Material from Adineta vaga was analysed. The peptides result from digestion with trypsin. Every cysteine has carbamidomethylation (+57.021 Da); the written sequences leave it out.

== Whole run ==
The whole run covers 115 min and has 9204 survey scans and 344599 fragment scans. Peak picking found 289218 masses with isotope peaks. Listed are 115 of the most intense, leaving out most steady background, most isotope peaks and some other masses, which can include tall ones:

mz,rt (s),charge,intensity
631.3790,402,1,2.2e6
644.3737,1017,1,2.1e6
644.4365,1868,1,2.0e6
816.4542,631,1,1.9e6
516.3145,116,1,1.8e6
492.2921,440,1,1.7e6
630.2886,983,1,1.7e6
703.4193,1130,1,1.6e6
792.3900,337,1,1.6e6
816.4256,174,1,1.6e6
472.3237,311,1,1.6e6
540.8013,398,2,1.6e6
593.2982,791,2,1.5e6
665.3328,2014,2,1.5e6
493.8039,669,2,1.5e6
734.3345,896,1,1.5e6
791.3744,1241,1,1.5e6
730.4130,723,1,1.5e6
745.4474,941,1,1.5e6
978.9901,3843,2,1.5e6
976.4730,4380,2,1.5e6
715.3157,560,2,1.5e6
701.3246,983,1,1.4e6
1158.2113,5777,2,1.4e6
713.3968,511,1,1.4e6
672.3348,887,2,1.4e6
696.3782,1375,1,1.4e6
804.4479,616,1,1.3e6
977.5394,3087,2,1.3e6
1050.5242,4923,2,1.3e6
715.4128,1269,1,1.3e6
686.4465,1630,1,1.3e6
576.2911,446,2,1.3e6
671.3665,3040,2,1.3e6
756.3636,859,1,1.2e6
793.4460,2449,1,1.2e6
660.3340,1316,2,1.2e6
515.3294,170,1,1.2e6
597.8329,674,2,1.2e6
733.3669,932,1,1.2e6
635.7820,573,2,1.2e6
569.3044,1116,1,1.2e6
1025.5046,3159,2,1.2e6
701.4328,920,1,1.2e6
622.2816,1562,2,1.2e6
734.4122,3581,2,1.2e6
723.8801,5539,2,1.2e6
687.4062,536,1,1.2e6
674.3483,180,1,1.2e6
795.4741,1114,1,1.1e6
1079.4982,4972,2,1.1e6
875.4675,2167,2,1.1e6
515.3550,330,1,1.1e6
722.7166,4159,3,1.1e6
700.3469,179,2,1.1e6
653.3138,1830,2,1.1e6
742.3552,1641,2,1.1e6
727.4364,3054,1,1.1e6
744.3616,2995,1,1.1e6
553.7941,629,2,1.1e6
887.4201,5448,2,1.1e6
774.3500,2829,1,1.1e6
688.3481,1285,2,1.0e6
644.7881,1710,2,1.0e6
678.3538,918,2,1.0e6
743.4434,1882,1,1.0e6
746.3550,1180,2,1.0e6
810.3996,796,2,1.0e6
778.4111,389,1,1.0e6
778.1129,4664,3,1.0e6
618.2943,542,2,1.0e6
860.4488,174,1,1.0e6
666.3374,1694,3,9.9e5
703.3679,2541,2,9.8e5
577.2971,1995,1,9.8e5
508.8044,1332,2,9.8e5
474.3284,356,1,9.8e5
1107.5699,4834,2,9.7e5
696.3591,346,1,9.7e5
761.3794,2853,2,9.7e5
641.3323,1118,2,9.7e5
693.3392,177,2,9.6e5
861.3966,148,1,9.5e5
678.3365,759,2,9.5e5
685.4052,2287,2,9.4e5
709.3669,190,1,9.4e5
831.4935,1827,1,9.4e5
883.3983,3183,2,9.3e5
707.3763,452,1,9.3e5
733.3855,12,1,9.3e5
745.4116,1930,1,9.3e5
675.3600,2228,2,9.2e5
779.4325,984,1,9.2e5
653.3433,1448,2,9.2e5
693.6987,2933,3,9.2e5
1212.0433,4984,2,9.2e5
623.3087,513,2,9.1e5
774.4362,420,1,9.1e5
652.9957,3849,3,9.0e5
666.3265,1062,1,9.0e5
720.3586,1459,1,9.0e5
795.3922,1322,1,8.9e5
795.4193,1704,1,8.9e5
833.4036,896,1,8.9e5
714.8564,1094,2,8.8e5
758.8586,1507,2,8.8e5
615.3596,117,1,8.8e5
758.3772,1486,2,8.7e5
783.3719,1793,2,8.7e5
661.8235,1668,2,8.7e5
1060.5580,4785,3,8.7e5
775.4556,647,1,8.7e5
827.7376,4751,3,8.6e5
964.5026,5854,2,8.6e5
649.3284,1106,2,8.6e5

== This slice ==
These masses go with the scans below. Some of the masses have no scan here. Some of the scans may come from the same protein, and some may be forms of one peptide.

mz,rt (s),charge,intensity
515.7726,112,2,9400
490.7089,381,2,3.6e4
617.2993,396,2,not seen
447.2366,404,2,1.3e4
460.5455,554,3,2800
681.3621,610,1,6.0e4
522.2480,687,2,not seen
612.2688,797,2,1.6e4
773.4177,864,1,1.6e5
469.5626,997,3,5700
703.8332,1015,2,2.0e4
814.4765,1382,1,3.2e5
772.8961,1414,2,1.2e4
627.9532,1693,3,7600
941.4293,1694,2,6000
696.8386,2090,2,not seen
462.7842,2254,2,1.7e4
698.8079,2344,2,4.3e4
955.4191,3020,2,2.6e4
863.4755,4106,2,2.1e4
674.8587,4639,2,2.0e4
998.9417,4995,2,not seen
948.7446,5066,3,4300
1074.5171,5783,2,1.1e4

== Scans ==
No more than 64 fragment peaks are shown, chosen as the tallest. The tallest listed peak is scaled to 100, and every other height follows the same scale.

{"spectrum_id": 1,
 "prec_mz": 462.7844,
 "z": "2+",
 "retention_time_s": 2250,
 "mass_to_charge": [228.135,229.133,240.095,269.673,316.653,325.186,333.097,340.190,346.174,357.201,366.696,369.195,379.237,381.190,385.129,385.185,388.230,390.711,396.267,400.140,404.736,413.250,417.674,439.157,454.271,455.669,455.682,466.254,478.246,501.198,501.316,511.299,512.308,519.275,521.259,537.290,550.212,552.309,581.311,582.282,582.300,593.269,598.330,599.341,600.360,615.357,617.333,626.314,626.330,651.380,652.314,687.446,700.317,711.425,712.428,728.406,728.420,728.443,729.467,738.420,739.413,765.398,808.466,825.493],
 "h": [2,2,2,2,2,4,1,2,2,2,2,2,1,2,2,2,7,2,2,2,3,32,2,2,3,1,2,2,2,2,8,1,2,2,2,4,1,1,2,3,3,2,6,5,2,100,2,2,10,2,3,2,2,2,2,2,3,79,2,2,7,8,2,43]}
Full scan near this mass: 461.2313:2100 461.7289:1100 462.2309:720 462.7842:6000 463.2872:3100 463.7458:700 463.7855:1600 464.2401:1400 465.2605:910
Peaks accounted for:
mz,ion
388.230,y3 +NVR
501.316,y4 +L
615.357,y5 +N
728.443,y6 +I
825.493,y7 +P
413.250,y7(2+)
651.380,b6
598.330,y5-NH3
808.466,y7-NH3
404.736,y7-NH3(2+)
454.271,precursor-NH3(2+)
228.135,int(IN)
325.186,int(PIN)
Possible sequences: {"VPINLNVR": 0.98}
Protein: a variant or close relative of Nuclear migration protein nudC (KXQ929_LOCUS30409, A0A819QPY4, Adineta steineri)

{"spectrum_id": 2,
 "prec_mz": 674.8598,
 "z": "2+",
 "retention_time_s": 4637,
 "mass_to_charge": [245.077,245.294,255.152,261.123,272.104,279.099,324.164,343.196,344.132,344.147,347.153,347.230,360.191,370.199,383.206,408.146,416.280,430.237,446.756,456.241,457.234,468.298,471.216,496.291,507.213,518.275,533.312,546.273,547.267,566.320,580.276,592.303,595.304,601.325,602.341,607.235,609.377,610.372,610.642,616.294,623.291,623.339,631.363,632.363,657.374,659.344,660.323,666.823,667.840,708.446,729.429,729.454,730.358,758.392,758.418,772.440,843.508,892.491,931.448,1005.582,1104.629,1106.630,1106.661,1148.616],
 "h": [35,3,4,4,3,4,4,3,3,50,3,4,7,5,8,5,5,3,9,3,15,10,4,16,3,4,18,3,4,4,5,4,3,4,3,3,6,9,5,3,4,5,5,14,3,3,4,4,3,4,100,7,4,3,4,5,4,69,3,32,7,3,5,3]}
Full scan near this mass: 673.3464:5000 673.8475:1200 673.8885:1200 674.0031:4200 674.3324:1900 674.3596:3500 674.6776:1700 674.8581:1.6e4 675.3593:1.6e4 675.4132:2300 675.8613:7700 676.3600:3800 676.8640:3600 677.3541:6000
Peaks accounted for:
mz,ion
347.230,y3 +LSK
533.312,y4 +W
729.429,y6 +PV
892.491,y7 +Y
446.756,y7(2+)
1005.582,y8 +L
1104.629,y9 +V
245.077,b2 +DE
344.147,b3 +V
457.234,b4 +L
261.123,int(YP)
360.191,int(YPV)
496.291,int(PVWL)
546.273,int(YPVW)
Possible sequences: {"DEVLYPVWLSK": 0.99}
Protein: protein kinase C (JYZ213_LOCUS10457, A0A818XR00, Adineta steineri)

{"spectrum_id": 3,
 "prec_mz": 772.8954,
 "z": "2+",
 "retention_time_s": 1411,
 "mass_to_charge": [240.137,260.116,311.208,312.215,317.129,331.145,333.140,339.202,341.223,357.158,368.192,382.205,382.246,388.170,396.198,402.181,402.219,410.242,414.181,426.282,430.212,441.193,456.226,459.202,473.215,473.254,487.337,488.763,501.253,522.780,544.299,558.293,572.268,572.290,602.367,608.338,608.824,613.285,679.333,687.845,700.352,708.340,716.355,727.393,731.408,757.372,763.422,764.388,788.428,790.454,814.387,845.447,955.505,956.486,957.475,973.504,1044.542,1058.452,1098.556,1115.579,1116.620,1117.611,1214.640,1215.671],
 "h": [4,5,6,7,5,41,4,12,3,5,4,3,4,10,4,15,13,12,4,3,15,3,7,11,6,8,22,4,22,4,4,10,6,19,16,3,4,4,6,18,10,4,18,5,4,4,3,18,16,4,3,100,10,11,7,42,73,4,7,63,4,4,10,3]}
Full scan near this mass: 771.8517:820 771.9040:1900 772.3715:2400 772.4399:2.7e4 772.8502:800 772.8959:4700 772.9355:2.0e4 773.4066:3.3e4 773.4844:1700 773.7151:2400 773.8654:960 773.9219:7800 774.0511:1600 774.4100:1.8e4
Peaks accounted for:
mz,ion
487.337,y4
602.367,y5 +D
731.408,y6 +E
788.428,y7 +G
845.447,y8 +G
973.504,y9 +Q
1044.542,y10 +A
522.780,y10(2+)
1115.579,y11 +A
558.293,y11(2+)
1214.640,y12 +V
687.845,y13(2+) +C
716.355,y14(2+) +G
331.145,b3 +LGC
430.212,b4 +V
501.253,b5 +A
572.290,b6 +A
700.352,b7 +Q
757.372,b8 +G
814.387,b9 +G
1058.452,b11 +ED
955.505,y9-H2O
956.486,y9-NH3
1098.556,y11-NH3
679.333,y13-NH3(2+)
402.219,a4
473.254,a5
764.388,precursor-NH3(2+)
317.129,int(GCV)
402.181,int(CVAA)
Possible sequences: {"LGCVAAQGGEDAIKR": 0.99}
Protein: a variant or close relative of protein kinase C (JYZ213_LOCUS10457, A0A818XR00, Adineta steineri)

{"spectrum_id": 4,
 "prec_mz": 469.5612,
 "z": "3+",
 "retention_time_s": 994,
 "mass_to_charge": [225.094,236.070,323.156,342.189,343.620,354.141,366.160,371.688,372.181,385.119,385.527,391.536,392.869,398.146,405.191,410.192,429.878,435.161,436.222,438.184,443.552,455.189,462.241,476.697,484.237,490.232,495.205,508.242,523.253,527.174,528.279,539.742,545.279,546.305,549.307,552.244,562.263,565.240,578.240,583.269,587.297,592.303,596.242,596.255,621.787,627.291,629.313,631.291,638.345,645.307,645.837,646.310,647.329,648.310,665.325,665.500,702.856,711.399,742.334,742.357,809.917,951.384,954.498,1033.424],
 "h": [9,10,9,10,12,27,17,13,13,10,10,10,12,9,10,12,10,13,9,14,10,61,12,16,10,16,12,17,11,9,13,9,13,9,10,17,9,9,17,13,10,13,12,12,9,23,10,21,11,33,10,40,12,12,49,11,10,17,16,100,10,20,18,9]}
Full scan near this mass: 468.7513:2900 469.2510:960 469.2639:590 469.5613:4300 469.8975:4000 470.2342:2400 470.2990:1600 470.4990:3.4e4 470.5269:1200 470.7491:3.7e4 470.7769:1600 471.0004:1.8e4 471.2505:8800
Peaks accounted for:
mz,ion
508.242,y4
645.307,y5 +H
323.156,y5(2+)
742.357,y6 +P
371.688,y6(2+)
354.141,b3 +TDH
455.189,b4 +T
552.244,b5 +P
665.325,b6 +I
490.232,y4-H2O
627.291,y5-H2O
587.297,y10-NH3(2+)
621.787,b11-H2O(2+)
366.160,int(PHM)
495.205,int(PHME)
596.255,int(PHMET)
Possible sequences: {"TDHTPIPHMETK": 0.99}
Protein: a variant or close relative of protein kinase C (JYZ213_LOCUS10457, A0A818XR00, Adineta steineri)

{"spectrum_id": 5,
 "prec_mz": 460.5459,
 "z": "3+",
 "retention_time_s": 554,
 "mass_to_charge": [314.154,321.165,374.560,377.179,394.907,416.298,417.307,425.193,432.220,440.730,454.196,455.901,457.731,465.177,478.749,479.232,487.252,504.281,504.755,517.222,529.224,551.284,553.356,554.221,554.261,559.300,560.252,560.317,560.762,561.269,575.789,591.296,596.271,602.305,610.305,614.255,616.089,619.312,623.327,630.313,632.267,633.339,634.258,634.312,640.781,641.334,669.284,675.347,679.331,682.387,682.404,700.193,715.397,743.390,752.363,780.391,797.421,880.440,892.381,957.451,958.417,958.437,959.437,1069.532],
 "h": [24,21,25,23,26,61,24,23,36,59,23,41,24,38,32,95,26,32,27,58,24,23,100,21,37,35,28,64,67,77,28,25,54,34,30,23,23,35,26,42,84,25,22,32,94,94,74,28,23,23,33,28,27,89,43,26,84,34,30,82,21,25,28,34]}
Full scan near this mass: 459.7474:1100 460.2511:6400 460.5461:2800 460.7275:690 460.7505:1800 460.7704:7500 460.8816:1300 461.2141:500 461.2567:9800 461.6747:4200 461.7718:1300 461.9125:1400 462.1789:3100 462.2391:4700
Peaks accounted for:
mz,ion
416.298,y3 +IKR
553.356,y4 +H
682.404,y5 +E
797.421,y6 +D
957.451,y7 +C
479.232,y7(2+)
560.762,y8(2+) +Y
640.781,y9(2+) +C
780.391,y6-NH3
632.267,y9-NH3(2+)
561.269,y8(2+) isotope
Possible sequences: {"VCYCDEHIKR": 0.99}
Protein: Nuclear migration protein nudC (KXQ929_LOCUS30409, A0A819QPY4, Adineta steineri)

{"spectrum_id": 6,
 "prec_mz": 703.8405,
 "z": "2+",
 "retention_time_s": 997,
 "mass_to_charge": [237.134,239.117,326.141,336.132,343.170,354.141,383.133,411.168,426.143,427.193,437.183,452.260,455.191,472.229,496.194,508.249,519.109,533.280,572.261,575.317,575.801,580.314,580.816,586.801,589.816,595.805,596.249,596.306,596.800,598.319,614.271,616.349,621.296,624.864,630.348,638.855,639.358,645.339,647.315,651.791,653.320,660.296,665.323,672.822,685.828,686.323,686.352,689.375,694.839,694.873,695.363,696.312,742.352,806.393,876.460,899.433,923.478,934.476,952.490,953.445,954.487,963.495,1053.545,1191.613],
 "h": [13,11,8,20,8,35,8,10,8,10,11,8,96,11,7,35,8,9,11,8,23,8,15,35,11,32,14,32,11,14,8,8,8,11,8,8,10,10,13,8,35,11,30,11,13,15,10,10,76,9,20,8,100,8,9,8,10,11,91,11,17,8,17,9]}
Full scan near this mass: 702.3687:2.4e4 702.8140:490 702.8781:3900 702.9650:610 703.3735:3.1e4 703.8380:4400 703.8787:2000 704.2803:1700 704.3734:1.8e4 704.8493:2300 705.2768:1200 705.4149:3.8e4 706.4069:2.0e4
The same neutral mass as scan 4, at another charge and at about the same time. The peaks in common include scan 4's b3, b4, b6, y4 and y6.
Peaks accounted for:
mz,ion
508.249,y4
742.352,y6 +PH
952.490,y8 +PI
1053.545,y9 +T
595.805,y10(2+) +H
653.320,y11(2+) +D
354.141,b3 +TDH
455.191,b4 +T
665.323,b6 +PI
899.433,b8 +PH
934.476,y8-H2O
586.801,y10-H2O(2+)
336.132,b3-H2O
437.183,b4-H2O
647.315,b6-H2O
326.141,a3
427.193,a4
694.839,precursor-H2O(2+)
596.249,int(PHMET)
596.306,y10(2+) isotope
Possible sequences: {"TDHTPIPHMETK": 0.99}
Protein: a variant or close relative of protein kinase C (JYZ213_LOCUS10457, A0A818XR00, Adineta steineri)

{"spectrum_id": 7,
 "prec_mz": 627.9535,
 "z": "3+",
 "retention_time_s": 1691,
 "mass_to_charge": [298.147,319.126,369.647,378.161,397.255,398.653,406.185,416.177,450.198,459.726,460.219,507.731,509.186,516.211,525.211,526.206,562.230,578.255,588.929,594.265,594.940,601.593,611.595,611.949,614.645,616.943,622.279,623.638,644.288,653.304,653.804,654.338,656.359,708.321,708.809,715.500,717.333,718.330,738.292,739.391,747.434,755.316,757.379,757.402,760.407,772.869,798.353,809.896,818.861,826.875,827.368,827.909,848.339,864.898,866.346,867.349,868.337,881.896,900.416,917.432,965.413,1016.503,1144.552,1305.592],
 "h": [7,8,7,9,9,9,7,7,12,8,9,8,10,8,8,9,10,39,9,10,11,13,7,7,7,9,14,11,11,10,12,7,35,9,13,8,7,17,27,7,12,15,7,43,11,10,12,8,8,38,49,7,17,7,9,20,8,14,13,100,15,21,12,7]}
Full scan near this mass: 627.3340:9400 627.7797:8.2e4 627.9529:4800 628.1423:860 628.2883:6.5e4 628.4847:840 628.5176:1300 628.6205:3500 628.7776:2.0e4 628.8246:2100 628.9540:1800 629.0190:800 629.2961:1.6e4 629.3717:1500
Peaks accounted for:
mz,ion
397.255,y3 +IHK
656.359,y5 +CV
757.402,y6 +T
917.432,y7 +C
1016.503,y8 +V
1144.552,y9 +Q
798.353,y12(2+) +YQC
826.875,y13(2+) +G
594.265,y14(3+) +Q
450.198,b4
578.255,b5 +Q
738.292,b6 +C
866.346,b7 +Q
965.413,b8 +V
739.391,y6-H2O
900.416,y7-NH3
644.288,y10-NH3(2+)
708.321,y11-NH3(2+)
881.896,y14-H2O(2+)
848.339,b7-H2O
622.279,precursor-NH3(3+)
Possible sequences: {"TQGYQCQVCTCVIHK": 0.99}
Protein: protein kinase C (JYZ213_LOCUS10457, A0A818XR00, Adineta steineri)

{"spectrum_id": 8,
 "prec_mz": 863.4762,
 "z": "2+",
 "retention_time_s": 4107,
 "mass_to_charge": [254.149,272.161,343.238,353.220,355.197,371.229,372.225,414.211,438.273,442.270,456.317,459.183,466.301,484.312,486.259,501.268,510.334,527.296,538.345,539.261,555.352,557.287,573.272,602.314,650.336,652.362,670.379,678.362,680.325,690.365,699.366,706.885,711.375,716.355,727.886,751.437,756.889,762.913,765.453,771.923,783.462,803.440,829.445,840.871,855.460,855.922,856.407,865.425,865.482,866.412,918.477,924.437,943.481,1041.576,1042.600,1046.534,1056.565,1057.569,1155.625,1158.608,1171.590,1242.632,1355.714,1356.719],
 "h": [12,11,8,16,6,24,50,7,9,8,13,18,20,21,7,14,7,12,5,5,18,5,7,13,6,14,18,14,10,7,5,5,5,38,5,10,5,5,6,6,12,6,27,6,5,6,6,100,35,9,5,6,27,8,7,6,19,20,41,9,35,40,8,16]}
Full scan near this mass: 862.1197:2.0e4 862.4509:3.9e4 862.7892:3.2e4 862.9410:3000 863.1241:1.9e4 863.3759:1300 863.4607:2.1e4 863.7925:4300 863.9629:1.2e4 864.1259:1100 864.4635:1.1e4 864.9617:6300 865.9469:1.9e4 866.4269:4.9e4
Peaks accounted for:
mz,ion
372.225,y3 +PQK
501.268,y4 +E
602.314,y5 +T
716.355,y6 +N
829.445,y7 +I
943.481,y8 +N
1056.565,y9 +L
1171.590,y10 +D
1242.632,y11 +A
1355.714,y12 +L
678.362,y12(2+)
727.886,y13(2+) +V
272.161,b3 +LAS
371.229,b4 +V
484.312,b5 +L
555.352,b6 +A
670.379,b7 +D
783.462,b8 +L
355.197,y3-NH3
254.149,b3-H2O
353.220,b4-H2O
466.301,b5-H2O
652.362,b7-H2O
765.453,b8-H2O
456.317,a5
1057.569,y9 isotope
Possible sequences: {"LASVLADLNINTEPQK": 0.99}
Protein: a variant or close relative of protein kinase C (JYZ213_LOCUS10457, A0A818XR00, Adineta steineri)

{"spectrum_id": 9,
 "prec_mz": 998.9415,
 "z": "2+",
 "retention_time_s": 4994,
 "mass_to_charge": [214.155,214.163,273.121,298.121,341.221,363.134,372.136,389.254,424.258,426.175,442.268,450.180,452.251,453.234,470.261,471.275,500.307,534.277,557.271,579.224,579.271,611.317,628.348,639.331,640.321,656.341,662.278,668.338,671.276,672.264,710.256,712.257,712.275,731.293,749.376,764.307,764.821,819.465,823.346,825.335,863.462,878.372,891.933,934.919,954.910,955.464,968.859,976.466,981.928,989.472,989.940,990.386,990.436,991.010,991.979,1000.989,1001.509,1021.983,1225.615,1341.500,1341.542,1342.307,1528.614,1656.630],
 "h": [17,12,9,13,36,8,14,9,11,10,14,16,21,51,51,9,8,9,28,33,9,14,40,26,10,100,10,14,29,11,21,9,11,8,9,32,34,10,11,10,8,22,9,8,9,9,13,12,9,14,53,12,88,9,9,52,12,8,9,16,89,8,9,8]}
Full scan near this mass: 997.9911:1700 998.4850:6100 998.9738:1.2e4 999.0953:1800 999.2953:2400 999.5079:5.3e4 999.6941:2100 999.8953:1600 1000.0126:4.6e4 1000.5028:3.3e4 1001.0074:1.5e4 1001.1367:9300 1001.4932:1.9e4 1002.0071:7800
Peaks accounted for:
mz,ion
450.180,y3 +CDR
579.224,y4 +E
710.256,y5 +M
823.346,y6 +L
1341.542,y10
671.276,y10(2+)
764.307,y11(2+) +W
1656.630,y12 +E
878.372,y13(2+) +V
934.919,y14(2+) +L
341.221,b3 +QLV
470.261,b4 +E
656.341,b5 +W
273.121,y2-NH3
662.278,y10-H2O(2+)
452.251,b4-H2O
453.234,b4-NH3
214.155,a2
442.268,a4
628.348,a5
989.940,precursor-H2O(2+)
990.436,precursor-NH3(2+)
372.136,int(PCN)
Possible sequences: {"QLVEWPCNFLMECDR": 0.99}
Protein: Nuclear migration protein nudC (KXQ929_LOCUS30409, A0A819QPY4, Adineta steineri)

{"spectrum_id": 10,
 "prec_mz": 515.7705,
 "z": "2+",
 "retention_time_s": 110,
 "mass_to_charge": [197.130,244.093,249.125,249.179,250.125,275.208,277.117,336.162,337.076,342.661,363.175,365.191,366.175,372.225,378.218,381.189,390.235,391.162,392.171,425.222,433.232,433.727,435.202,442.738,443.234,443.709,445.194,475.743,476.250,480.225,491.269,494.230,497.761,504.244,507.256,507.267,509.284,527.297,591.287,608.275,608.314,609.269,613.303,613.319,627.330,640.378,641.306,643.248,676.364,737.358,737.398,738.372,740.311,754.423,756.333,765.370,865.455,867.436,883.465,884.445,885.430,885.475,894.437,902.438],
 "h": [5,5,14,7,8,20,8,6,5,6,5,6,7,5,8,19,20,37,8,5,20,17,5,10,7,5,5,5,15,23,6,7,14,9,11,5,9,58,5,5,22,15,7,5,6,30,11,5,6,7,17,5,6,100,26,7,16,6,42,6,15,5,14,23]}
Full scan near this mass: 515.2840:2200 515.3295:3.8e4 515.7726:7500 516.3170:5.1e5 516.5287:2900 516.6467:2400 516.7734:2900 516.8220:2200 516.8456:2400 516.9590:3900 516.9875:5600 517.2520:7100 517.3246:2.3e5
Peaks accounted for:
mz,ion
275.208,y2 +KK
390.235,y3 +D
527.297,y4 +H
640.378,y5 +I
754.423,y6 +N
883.465,y7 +E
277.117,b2 +FE
391.162,b3 +N
504.244,b4 +I
641.306,b5 +H
756.333,b6 +D
372.225,y3-H2O
509.284,y4-H2O
737.398,y6-NH3
865.455,y7-H2O
433.232,y7-H2O(2+)
433.727,y7-NH3(2+)
249.125,a2
476.250,a4
507.256,precursor-NH3(2+)
244.093,int(EN)
366.175,int(IHD)
381.189,int(HDK)
Possible sequences: {"FENIHDKK": 0.99}
Protein: protein kinase C (JYZ213_LOCUS10457, A0A818XR00, Adineta steineri)

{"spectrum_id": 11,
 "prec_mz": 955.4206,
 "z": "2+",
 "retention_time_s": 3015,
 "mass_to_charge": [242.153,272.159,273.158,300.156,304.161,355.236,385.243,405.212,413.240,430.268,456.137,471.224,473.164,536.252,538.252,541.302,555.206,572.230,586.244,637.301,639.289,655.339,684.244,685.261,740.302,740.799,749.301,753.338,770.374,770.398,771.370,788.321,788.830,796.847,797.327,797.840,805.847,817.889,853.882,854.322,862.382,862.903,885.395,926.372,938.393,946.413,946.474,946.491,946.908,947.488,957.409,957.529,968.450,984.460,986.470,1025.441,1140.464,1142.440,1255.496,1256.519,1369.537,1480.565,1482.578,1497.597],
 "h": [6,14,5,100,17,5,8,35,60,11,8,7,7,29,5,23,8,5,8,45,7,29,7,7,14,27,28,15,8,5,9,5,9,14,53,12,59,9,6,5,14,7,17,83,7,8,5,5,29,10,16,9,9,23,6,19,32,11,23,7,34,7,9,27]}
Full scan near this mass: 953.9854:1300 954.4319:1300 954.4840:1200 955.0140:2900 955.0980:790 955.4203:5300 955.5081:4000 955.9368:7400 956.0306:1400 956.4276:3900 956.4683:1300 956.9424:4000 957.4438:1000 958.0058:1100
Peaks accounted for:
mz,ion
304.161,y2 +ER
405.212,y3 +T
536.252,y4 +M
637.301,y5 +T
797.327,y6 +C
926.372,y7 +E
1025.441,y8 +V
1140.464,y9 +D
1255.496,y10 +D
1369.537,y11 +N
685.261,y11(2+)
1497.597,y12 +Q
749.301,y12(2+)
805.847,y13(2+) +I
862.382,y14(2+) +I
300.156,b3 +DAI
413.240,b4 +I
541.302,b5 +Q
655.339,b6 +N
770.374,b7 +D
885.395,b8 +D
984.460,b9 +V
1480.565,y12-NH3
740.302,y12-H2O(2+)
740.799,y12-NH3(2+)
796.847,y13-H2O(2+)
853.882,y14-NH3(2+)
753.338,b7-NH3
1256.519,b11-NH3
272.159,a3
385.243,a4
946.413,precursor-H2O(2+)
946.908,precursor-NH3(2+)
355.236,int(IIQ)
473.164,int(QNDD)
Possible sequences: {"DAIIQNDDVECTMTER": 0.99}
Protein: protein kinase C (JYZ213_LOCUS10457, A0A818XR00, Adineta steineri)

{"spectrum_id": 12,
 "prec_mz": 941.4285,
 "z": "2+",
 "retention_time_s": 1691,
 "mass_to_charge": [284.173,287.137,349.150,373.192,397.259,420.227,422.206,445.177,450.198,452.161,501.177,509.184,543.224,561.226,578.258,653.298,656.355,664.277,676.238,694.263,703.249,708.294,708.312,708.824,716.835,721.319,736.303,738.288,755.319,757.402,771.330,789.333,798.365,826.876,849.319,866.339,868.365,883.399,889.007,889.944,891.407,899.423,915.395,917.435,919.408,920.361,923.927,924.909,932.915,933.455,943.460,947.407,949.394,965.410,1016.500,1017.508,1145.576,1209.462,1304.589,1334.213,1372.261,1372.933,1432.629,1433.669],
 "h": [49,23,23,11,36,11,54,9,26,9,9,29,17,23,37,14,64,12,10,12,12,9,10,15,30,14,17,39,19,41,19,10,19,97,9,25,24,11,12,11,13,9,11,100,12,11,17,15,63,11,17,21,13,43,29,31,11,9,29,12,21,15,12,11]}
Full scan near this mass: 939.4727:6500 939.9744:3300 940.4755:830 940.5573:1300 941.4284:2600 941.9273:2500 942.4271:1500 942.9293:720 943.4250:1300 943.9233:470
Same neutral mass as scan 7, in a different charge state and at about the same time. The peaks in common include scan 7's b8, y3, y5, y6, y7, y8, y12(2+) and y13(2+).
Peaks accounted for:
mz,ion
284.173,y2 +HK
397.259,y3 +I
656.355,y5 +CV
757.402,y6 +T
917.435,y7 +C
1016.500,y8 +V
1304.589,y10 +CQ
1432.629,y11 +Q
716.835,y11(2+)
798.365,y12(2+) +Y
826.876,y13(2+) +G
287.137,b3 +TQG
450.198,b4 +Y
578.258,b5 +Q
738.288,b6 +C
866.339,b7 +Q
965.410,b8 +V
868.365,b14(2+)
899.423,y7-H2O
708.312,y11-NH3(2+)
561.226,b5-NH3
849.319,b7-NH3
947.407,b8-H2O
1209.462,b10-NH3
422.206,a4
932.915,precursor-NH3(2+)
349.150,int(QGY)
373.192,int(CVI)
452.161,int(YQC)
509.184,int(GYQC)
1017.508,y8 isotope
Possible sequences: {"TQGYQCQVCTCVIHK": 0.99}
Protein: protein kinase C (JYZ213_LOCUS10457, A0A818XR00, Adineta steineri)

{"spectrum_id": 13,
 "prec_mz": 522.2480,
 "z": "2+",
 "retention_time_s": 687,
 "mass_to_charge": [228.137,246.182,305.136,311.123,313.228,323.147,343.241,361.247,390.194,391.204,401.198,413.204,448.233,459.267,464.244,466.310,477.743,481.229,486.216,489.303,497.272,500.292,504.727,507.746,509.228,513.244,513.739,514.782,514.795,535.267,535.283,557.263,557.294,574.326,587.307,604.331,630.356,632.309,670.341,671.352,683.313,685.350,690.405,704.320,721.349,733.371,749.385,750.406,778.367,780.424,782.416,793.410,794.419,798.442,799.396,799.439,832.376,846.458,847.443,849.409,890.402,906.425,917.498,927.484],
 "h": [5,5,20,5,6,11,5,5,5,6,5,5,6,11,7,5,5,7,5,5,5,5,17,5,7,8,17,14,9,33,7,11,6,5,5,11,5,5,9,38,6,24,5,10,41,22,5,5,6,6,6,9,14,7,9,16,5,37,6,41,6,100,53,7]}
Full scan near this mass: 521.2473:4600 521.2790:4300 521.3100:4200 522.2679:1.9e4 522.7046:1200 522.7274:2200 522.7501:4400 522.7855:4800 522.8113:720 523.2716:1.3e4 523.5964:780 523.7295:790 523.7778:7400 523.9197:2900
Peaks accounted for:
mz,ion
448.233,y3 +CLR
535.267,y4 +S
721.349,y5 +W
849.409,y6 +Q
906.425,y7 +G
323.147,b3 +HGQ
509.228,b4 +W
704.320,y5-NH3
832.376,y6-NH3
305.136,b3-H2O
481.229,a4
513.244,precursor-H2O(2+)
513.739,precursor-NH3(2+)
Possible sequences: {"HGQWSCLR": 0.99}
Protein: Nuclear migration protein nudC (KXQ929_LOCUS30409, A0A819QPY4, Adineta steineri)

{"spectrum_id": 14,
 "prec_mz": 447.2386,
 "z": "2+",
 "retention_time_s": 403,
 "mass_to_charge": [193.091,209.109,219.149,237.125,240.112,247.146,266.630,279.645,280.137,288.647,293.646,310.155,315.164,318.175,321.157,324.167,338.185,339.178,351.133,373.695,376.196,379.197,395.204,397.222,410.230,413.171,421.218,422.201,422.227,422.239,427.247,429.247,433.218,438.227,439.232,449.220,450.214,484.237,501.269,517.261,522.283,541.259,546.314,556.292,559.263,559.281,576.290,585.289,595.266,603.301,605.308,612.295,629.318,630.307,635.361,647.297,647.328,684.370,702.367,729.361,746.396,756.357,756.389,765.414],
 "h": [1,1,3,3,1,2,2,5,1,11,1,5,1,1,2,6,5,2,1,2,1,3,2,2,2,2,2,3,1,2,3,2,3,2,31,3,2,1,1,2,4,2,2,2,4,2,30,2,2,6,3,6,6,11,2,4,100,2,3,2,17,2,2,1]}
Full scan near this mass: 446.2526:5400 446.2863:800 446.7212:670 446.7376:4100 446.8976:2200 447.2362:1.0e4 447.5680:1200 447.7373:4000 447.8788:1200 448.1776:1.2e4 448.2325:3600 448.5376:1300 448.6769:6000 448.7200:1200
Peaks accounted for:
mz,ion
338.185,y2 +YR
439.232,y3 +T
576.290,y4 +H
288.647,y4(2+)
647.328,y5 +A
324.167,y5(2+)
746.396,y6 +V
373.695,y6(2+)
247.146,b2 +FV
556.292,b5 +AHT
321.157,y2-NH3
421.218,y3-H2O
422.201,y3-NH3
559.263,y4-NH3
279.645,y4-H2O(2+)
280.137,y4-NH3(2+)
629.318,y5-H2O
630.307,y5-NH3
315.164,y5-H2O(2+)
729.361,y6-NH3
219.149,a2
438.227,precursor-H2O(2+)
Possible sequences: {"FVAHTYR": 0.99}
Protein: protein kinase C (JYZ213_LOCUS10457, A0A818XR00, Adineta steineri)

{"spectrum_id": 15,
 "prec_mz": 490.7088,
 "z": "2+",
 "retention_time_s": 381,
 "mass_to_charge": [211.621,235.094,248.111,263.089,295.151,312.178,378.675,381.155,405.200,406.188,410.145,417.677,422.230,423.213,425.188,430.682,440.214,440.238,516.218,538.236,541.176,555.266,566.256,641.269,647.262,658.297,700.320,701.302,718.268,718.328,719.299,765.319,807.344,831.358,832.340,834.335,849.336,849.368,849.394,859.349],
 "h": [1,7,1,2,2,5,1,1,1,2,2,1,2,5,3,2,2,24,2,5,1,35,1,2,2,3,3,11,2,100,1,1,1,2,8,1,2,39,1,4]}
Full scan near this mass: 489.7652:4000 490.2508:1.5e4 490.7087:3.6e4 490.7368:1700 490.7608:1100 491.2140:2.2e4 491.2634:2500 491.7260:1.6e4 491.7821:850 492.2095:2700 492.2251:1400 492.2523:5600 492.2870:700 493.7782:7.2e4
Peaks accounted for:
mz,ion
312.178,y2 +HR
440.238,y3 +Q
555.266,y4 +D
718.328,y5 +Y
849.368,y6 +M
425.188,y6(2+)
263.089,b2 +MM
541.176,b4 +YD
295.151,y2-NH3
422.230,y3-H2O
423.213,y3-NH3
538.236,y4-NH3
700.320,y5-H2O
701.302,y5-NH3
831.358,y6-H2O
832.340,y6-NH3
235.094,a2
381.155,int(DQH)
Possible sequences: {"MMYDQHR": 0.99}
Protein: Nuclear migration protein nudC (KXQ929_LOCUS30409, A0A819QPY4, Adineta steineri)

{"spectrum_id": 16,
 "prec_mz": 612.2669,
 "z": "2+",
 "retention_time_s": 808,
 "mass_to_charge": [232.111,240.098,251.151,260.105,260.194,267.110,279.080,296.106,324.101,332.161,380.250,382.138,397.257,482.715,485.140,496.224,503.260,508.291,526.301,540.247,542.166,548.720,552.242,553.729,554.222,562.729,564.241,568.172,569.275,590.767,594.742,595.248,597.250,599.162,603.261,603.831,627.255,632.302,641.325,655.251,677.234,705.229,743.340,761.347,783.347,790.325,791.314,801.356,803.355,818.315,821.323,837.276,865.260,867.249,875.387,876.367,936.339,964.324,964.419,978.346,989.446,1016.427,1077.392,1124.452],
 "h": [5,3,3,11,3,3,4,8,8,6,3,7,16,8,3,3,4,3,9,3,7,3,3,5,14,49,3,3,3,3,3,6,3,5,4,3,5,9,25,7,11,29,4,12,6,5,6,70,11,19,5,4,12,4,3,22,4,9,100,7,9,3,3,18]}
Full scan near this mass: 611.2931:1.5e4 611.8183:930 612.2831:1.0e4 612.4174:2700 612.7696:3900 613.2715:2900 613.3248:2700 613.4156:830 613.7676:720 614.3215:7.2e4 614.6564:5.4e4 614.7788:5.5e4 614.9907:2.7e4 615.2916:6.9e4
Relative to scan 5, the neutral mass is about 156.10 Da lighter. Shifted by that mass: that scan's y3 to 260.194 (y2 here), y4 to 397.257 (y3 here), y5 to 526.301 (y4 here), y6 to 641.325 (y5 here), y7 to 801.356 (y6 here).
Peaks accounted for:
mz,ion
260.194,y2 +IK
397.257,y3 +H
526.301,y4 +E
641.325,y5 +D
801.356,y6 +C
964.419,y7 +Y
482.715,y7(2+)
1124.452,y8 +C
562.729,y8(2+)
260.105,b2 +VC
964.324,b7
1077.392,b8 +I
508.291,y4-H2O
783.347,y6-H2O
553.729,y8-H2O(2+)
554.222,y8-NH3(2+)
232.111,a2
936.339,a7
603.261,precursor-H2O(2+)
251.151,int(HI)
267.110,int(EH)
296.106,int(CY-CO)
324.101,int(CY)
382.138,int(DEH)
542.166,int(CDEH)
568.172,int(YCDE)
599.162,int(CYCD)
Possible sequences: {"VCYCDEHIK": 0.99}
Protein: Nuclear migration protein nudC (KXQ929_LOCUS30409, A0A819QPY4, Adineta steineri)

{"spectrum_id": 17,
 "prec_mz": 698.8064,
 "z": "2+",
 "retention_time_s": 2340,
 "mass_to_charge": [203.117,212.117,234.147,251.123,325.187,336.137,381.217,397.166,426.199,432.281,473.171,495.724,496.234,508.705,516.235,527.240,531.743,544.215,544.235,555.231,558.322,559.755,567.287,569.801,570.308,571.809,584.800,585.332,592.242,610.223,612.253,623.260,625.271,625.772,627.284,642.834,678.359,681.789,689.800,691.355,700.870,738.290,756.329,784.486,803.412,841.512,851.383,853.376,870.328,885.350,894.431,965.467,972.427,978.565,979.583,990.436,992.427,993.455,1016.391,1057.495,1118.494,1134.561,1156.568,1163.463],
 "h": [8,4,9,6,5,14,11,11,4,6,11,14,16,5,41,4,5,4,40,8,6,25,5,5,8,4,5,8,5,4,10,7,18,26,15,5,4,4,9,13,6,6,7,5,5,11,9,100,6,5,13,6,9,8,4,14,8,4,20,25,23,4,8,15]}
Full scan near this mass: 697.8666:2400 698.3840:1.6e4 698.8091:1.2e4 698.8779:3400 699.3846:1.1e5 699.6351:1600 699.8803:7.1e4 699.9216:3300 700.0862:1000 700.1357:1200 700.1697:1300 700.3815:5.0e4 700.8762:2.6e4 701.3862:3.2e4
Peaks accounted for:
mz,ion
234.147,y2 +SK
381.217,y3 +F
496.234,y4 +D
627.284,y5 +M
756.329,y6 +E
853.376,y7 +P
990.436,y8 +H
495.724,y8(2+)
1118.494,y10 +GA
559.755,y10(2+)
625.271,y11(2+) +M
336.137,b3 +FMG
544.235,b5 +AH
1016.391,b9
508.705,b9(2+)
1163.463,b10 +F
972.427,y8-H2O
251.123,a2
689.800,precursor-H2O(2+)
397.166,int(MGAH)
473.171,int(PEMD)
625.772,y11(2+) isotope
Possible sequences: {"FMGAHPEMDFSK": 0.99}
Protein: Nuclear migration protein nudC (KXQ929_LOCUS30409, A0A819QPY4, Adineta steineri)

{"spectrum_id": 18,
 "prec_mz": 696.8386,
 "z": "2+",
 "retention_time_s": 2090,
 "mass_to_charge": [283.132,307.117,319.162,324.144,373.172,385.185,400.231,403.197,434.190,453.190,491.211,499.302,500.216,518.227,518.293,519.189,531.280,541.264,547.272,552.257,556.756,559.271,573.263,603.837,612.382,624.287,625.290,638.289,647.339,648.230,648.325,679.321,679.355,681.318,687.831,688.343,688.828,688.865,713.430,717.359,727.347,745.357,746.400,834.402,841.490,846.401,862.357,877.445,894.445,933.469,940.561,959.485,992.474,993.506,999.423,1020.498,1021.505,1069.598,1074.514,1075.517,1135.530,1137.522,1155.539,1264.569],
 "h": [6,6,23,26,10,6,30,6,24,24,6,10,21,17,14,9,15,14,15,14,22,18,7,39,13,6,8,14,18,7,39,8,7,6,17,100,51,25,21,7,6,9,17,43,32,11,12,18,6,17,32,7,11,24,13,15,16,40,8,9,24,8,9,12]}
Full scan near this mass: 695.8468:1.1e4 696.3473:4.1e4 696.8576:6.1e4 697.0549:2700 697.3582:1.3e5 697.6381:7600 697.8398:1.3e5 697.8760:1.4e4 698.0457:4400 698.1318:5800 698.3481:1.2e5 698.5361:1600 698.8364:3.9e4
Peaks accounted for:
mz,ion
319.162,y3 +DGK
434.190,y4 +D
547.272,y5 +L
648.325,y6 +T
834.402,y7 +W
933.469,y8 +V
1020.498,y9 +S
1135.530,y10 +D
1264.569,y11 +E
373.172,b3 +KED
559.271,b5 +SV
745.357,b6 +W
846.401,b7 +T
959.485,b8 +L
1074.514,b9 +D
541.264,b5-H2O
727.347,b6-H2O
531.280,a5
717.359,a6
687.831,precursor-H2O(2+)
1021.505,y9 isotope
1075.517,b9 isotope
Possible sequences: {"KEDSVWTLDDGK": 0.99}
Protein: a variant or close relative of Nuclear migration protein nudC (KXQ929_LOCUS30409, A0A819QPY4, Adineta steineri)

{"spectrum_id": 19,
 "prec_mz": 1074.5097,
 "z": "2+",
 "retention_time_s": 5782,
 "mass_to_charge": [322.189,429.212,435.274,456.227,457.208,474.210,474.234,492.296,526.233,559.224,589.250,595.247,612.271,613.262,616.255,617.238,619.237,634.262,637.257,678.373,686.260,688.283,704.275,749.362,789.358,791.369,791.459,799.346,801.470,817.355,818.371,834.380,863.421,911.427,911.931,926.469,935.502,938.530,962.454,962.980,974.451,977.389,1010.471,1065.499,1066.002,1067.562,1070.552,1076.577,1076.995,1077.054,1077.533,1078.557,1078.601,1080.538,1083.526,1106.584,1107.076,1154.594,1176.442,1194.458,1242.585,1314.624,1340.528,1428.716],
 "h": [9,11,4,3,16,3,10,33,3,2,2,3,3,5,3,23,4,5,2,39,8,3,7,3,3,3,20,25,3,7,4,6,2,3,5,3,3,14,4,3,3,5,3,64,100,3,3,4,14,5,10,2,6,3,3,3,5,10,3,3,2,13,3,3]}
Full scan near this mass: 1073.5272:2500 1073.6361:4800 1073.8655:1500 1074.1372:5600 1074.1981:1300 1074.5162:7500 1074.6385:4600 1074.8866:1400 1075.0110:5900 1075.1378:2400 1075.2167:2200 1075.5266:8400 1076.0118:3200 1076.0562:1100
Peaks accounted for:
mz,ion
322.189,y2 +FR
435.274,y3 +I
492.296,y4 +G
678.373,y5 +W
791.459,y6 +I
938.530,y7 +F
1067.562,y8 +E
1154.594,y9 +S
1314.624,y10 +C
911.427,y14(2+)
1010.471,y16(2+) +PT
474.234,b4
634.262,b5 +C
834.380,b7 +SI
749.362,y12-NH3(2+)
456.227,b4-H2O
457.208,b4-NH3
616.255,b5-H2O
617.238,b5-NH3
704.275,b6-NH3
817.355,b7-NH3
977.389,b8-NH3
1340.528,b11-NH3
1065.499,precursor-H2O(2+)
1066.002,precursor-NH3(2+)
911.931,y14(2+) isotope
Possible sequences: {"QPTFCSICSEFIWGIFR": 0.99}
Protein: protein kinase C (JYZ213_LOCUS10457, A0A818XR00, Adineta steineri)

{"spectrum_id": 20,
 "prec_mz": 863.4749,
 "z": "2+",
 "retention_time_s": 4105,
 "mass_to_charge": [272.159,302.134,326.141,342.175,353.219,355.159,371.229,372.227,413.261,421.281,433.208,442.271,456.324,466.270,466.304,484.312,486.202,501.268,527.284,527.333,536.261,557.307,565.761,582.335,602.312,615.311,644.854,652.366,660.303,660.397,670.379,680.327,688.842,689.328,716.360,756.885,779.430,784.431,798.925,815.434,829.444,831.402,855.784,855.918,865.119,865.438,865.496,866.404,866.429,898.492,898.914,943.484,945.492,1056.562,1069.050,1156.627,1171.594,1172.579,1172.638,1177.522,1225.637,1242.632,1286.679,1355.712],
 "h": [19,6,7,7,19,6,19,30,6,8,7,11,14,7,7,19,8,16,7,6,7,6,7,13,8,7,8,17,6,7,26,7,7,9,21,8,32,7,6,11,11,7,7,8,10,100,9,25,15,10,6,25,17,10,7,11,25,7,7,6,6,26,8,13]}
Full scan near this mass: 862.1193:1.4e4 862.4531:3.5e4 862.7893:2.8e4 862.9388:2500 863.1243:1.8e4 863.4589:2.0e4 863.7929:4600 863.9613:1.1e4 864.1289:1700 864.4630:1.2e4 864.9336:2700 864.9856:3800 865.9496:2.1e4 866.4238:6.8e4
The same precursor as scan 8 and at about the same time. The peaks in common include scan 8's y5, y6, y7, y8, y9, y10, y11 and y12.
Peaks accounted for:
mz,ion
372.227,y3 +PQK
501.268,y4 +E
602.312,y5 +T
716.360,y6 +N
829.444,y7 +I
943.484,y8 +N
1056.562,y9 +L
1171.594,y10 +D
1242.632,y11 +A
1355.712,y12 +L
272.159,b3 +LAS
371.229,b4 +V
484.312,b5 +L
670.379,b7 +AD
353.219,b4-H2O
466.304,b5-H2O
652.366,b7-H2O
342.175,int(NIN)
355.159,int(EPQ)
Possible sequences: {"LASVLADLNINTEPQK": 0.99}
Protein: a variant or close relative of protein kinase C (JYZ213_LOCUS10457, A0A818XR00, Adineta steineri)

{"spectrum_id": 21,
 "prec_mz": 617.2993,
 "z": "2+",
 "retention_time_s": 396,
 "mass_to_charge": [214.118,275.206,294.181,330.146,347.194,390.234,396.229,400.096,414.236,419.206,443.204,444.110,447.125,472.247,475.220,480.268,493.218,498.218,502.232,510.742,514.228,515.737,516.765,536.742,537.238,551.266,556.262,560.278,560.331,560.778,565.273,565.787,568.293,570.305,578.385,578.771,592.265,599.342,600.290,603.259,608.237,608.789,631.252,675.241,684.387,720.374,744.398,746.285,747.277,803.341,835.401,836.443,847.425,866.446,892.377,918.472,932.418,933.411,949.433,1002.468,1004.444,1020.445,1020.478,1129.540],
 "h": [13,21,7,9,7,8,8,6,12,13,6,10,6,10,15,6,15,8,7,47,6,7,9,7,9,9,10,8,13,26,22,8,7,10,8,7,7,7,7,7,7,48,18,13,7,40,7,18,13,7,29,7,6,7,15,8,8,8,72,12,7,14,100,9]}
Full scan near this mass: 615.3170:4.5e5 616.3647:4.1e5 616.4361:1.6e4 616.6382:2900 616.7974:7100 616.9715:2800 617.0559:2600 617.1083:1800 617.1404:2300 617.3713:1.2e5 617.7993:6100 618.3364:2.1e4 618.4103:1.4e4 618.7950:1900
Peaks accounted for:
mz,ion
275.206,y2 +KK
390.234,y3 +D
560.331,y5 +GL
720.374,y6 +C
835.401,y7 +D
949.433,y8 +N
475.220,y8(2+)
1020.478,y9 +A
510.742,y9(2+)
560.278,y10(2+) +V
214.118,b2 +NV
514.228,b5 +AND
932.418,y8-NH3
1002.468,y9-H2O
502.232,y9-NH3(2+)
551.266,y10-H2O(2+)
608.789,precursor-NH3(2+)
414.236,int(GLDK)
447.125,int(NDCG)
Possible sequences: {"NVANDCGLDKK": 0.99}
Protein: protein kinase C (JYZ213_LOCUS10457, A0A818XR00, Adineta steineri)

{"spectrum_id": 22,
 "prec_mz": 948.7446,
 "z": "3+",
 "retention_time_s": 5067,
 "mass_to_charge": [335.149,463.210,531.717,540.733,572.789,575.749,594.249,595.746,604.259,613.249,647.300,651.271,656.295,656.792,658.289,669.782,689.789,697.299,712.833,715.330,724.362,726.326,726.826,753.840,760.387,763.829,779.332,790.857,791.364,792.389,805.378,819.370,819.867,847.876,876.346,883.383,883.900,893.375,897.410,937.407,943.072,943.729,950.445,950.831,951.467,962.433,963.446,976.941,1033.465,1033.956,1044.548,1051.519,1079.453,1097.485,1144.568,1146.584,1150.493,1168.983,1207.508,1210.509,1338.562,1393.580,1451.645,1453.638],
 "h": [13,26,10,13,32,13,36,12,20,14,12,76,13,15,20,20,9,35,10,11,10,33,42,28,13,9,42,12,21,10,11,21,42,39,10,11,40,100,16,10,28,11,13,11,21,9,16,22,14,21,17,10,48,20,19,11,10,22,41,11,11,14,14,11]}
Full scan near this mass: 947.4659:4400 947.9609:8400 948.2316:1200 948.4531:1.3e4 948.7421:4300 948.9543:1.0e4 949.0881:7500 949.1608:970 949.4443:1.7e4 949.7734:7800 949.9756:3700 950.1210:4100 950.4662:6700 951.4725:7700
Peaks accounted for:
mz,ion
335.149,y2 +CR
463.210,y3 +Q
594.249,y4 +M
651.271,y5 +G
779.332,y6 +Q
893.375,y7 +N
1079.453,y8 +W
1150.493,y9 +A
575.749,y9(2+)
1207.508,y10 +G
604.259,y10(2+)
1393.580,y11 +W
697.299,y11(2+)
753.840,y12(2+) +L
962.433,y16(2+)
613.249,b10(2+)
1338.562,b11 +L
669.782,b11(2+)
1451.645,b12 +L
726.326,b12(2+)
819.370,b13(2+) +W
847.876,b14(2+) +G
883.383,b15(2+) +A
1033.465,b17(2+) +WN
1097.485,b18(2+) +Q
876.346,y7-NH3
531.717,y8-NH3(2+)
595.746,y10-NH3(2+)
943.072,precursor-NH3(3+)
726.826,b12(2+) isotope
Possible sequences: {"LFTFCDHCGSLLWGAWNQGMQCR": 0.99}
Protein: protein kinase C (JYZ213_LOCUS10457, A0A818XR00, Adineta steineri)

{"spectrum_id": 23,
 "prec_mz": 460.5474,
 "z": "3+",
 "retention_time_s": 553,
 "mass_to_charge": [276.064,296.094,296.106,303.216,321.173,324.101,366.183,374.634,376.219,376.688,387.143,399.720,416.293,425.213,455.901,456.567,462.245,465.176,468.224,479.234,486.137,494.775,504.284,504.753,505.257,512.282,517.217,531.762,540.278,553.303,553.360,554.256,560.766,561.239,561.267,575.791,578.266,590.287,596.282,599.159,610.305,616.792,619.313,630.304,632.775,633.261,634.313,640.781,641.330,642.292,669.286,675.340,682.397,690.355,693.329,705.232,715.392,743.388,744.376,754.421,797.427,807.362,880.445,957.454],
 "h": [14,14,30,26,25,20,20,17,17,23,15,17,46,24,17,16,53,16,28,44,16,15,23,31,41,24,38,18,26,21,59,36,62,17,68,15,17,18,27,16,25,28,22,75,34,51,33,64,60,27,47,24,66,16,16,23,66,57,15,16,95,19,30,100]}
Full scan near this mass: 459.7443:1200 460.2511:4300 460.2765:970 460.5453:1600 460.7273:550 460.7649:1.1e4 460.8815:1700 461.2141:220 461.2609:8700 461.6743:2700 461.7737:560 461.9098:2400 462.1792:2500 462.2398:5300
Same precursor as scan 5 and at about the same time. The peaks in common include scan 5's y3, y4, y5, y6, y7, y7(2+), y8(2+) and y9(2+).
Peaks accounted for:
mz,ion
303.216,y2 +KR
416.293,y3 +I
553.360,y4 +H
682.397,y5 +E
797.427,y6 +D
957.454,y7 +C
479.234,y7(2+)
560.766,y8(2+) +Y
640.781,y9(2+) +C
599.159,int(CYCD)
561.267,y8(2+) isotope
Possible sequences: {"VCYCDEHIKR": 0.99}
Protein: Nuclear migration protein nudC (KXQ929_LOCUS30409, A0A819QPY4, Adineta steineri)

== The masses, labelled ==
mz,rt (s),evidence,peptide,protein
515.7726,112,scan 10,FENIHDKK,protein kinase C (A0A818XR00)
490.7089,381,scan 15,MMYDQHR,Nuclear migration protein nudC (A0A819QPY4)
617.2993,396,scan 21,NVANDCGLDKK,protein kinase C (A0A818XR00)
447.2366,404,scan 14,FVAHTYR,protein kinase C (A0A818XR00)
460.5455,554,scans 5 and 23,VCYCDEHIKR,Nuclear migration protein nudC (A0A819QPY4)
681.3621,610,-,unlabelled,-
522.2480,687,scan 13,HGQWSCLR,Nuclear migration protein nudC (A0A819QPY4)
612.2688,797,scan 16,VCYCDEHIK,Nuclear migration protein nudC (A0A819QPY4)
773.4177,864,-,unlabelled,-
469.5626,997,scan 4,TDHTPIPHMETK,a variant or close relative of protein kinase C (A0A818XR00)
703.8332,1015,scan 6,TDHTPIPHMETK,a variant or close relative of protein kinase C (A0A818XR00)
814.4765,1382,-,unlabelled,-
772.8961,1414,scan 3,LGCVAAQGGEDAIKR,a variant or close relative of protein kinase C (A0A818XR00)
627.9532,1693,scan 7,TQGYQCQVCTCVIHK,protein kinase C (A0A818XR00)
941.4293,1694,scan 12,TQGYQCQVCTCVIHK,protein kinase C (A0A818XR00)
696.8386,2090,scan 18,KEDSVWTLDDGK,a variant or close relative of Nuclear migration protein nudC (A0A819QPY4)
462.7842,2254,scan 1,VPINLNVR,a variant or close relative of Nuclear migration protein nudC (A0A819QPY4)
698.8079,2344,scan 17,FMGAHPEMDFSK,Nuclear migration protein nudC (A0A819QPY4)
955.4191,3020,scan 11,DAIIQNDDVECTMTER,protein kinase C (A0A818XR00)
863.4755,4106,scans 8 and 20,LASVLADLNINTEPQK,a variant or close relative of protein kinase C (A0A818XR00)
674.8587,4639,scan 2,DEVLYPVWLSK,protein kinase C (A0A818XR00)
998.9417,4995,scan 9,QLVEWPCNFLMECDR,Nuclear migration protein nudC (A0A819QPY4)
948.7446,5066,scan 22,LFTFCDHCGSLLWGAWNQGMQCR,protein kinase C (A0A818XR00)
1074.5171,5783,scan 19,QPTFCSICSEFIWGIFR,protein kinase C (A0A818XR00)

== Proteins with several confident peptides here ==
- Scans 1, 5, 9, 13, 15, 16, 17, 18 and 23: 8 peptides of Nuclear migration protein nudC (KXQ929_LOCUS30409, A0A819QPY4, Adineta steineri) or of its close relatives.
- Scans 2, 3, 4, 6, 7, 8, 10, 11, 12, 14, 19, 20, 21 and 22: 11 peptides of protein kinase C (JYZ213_LOCUS10457, A0A818XR00, Adineta steineri) or of its close relatives.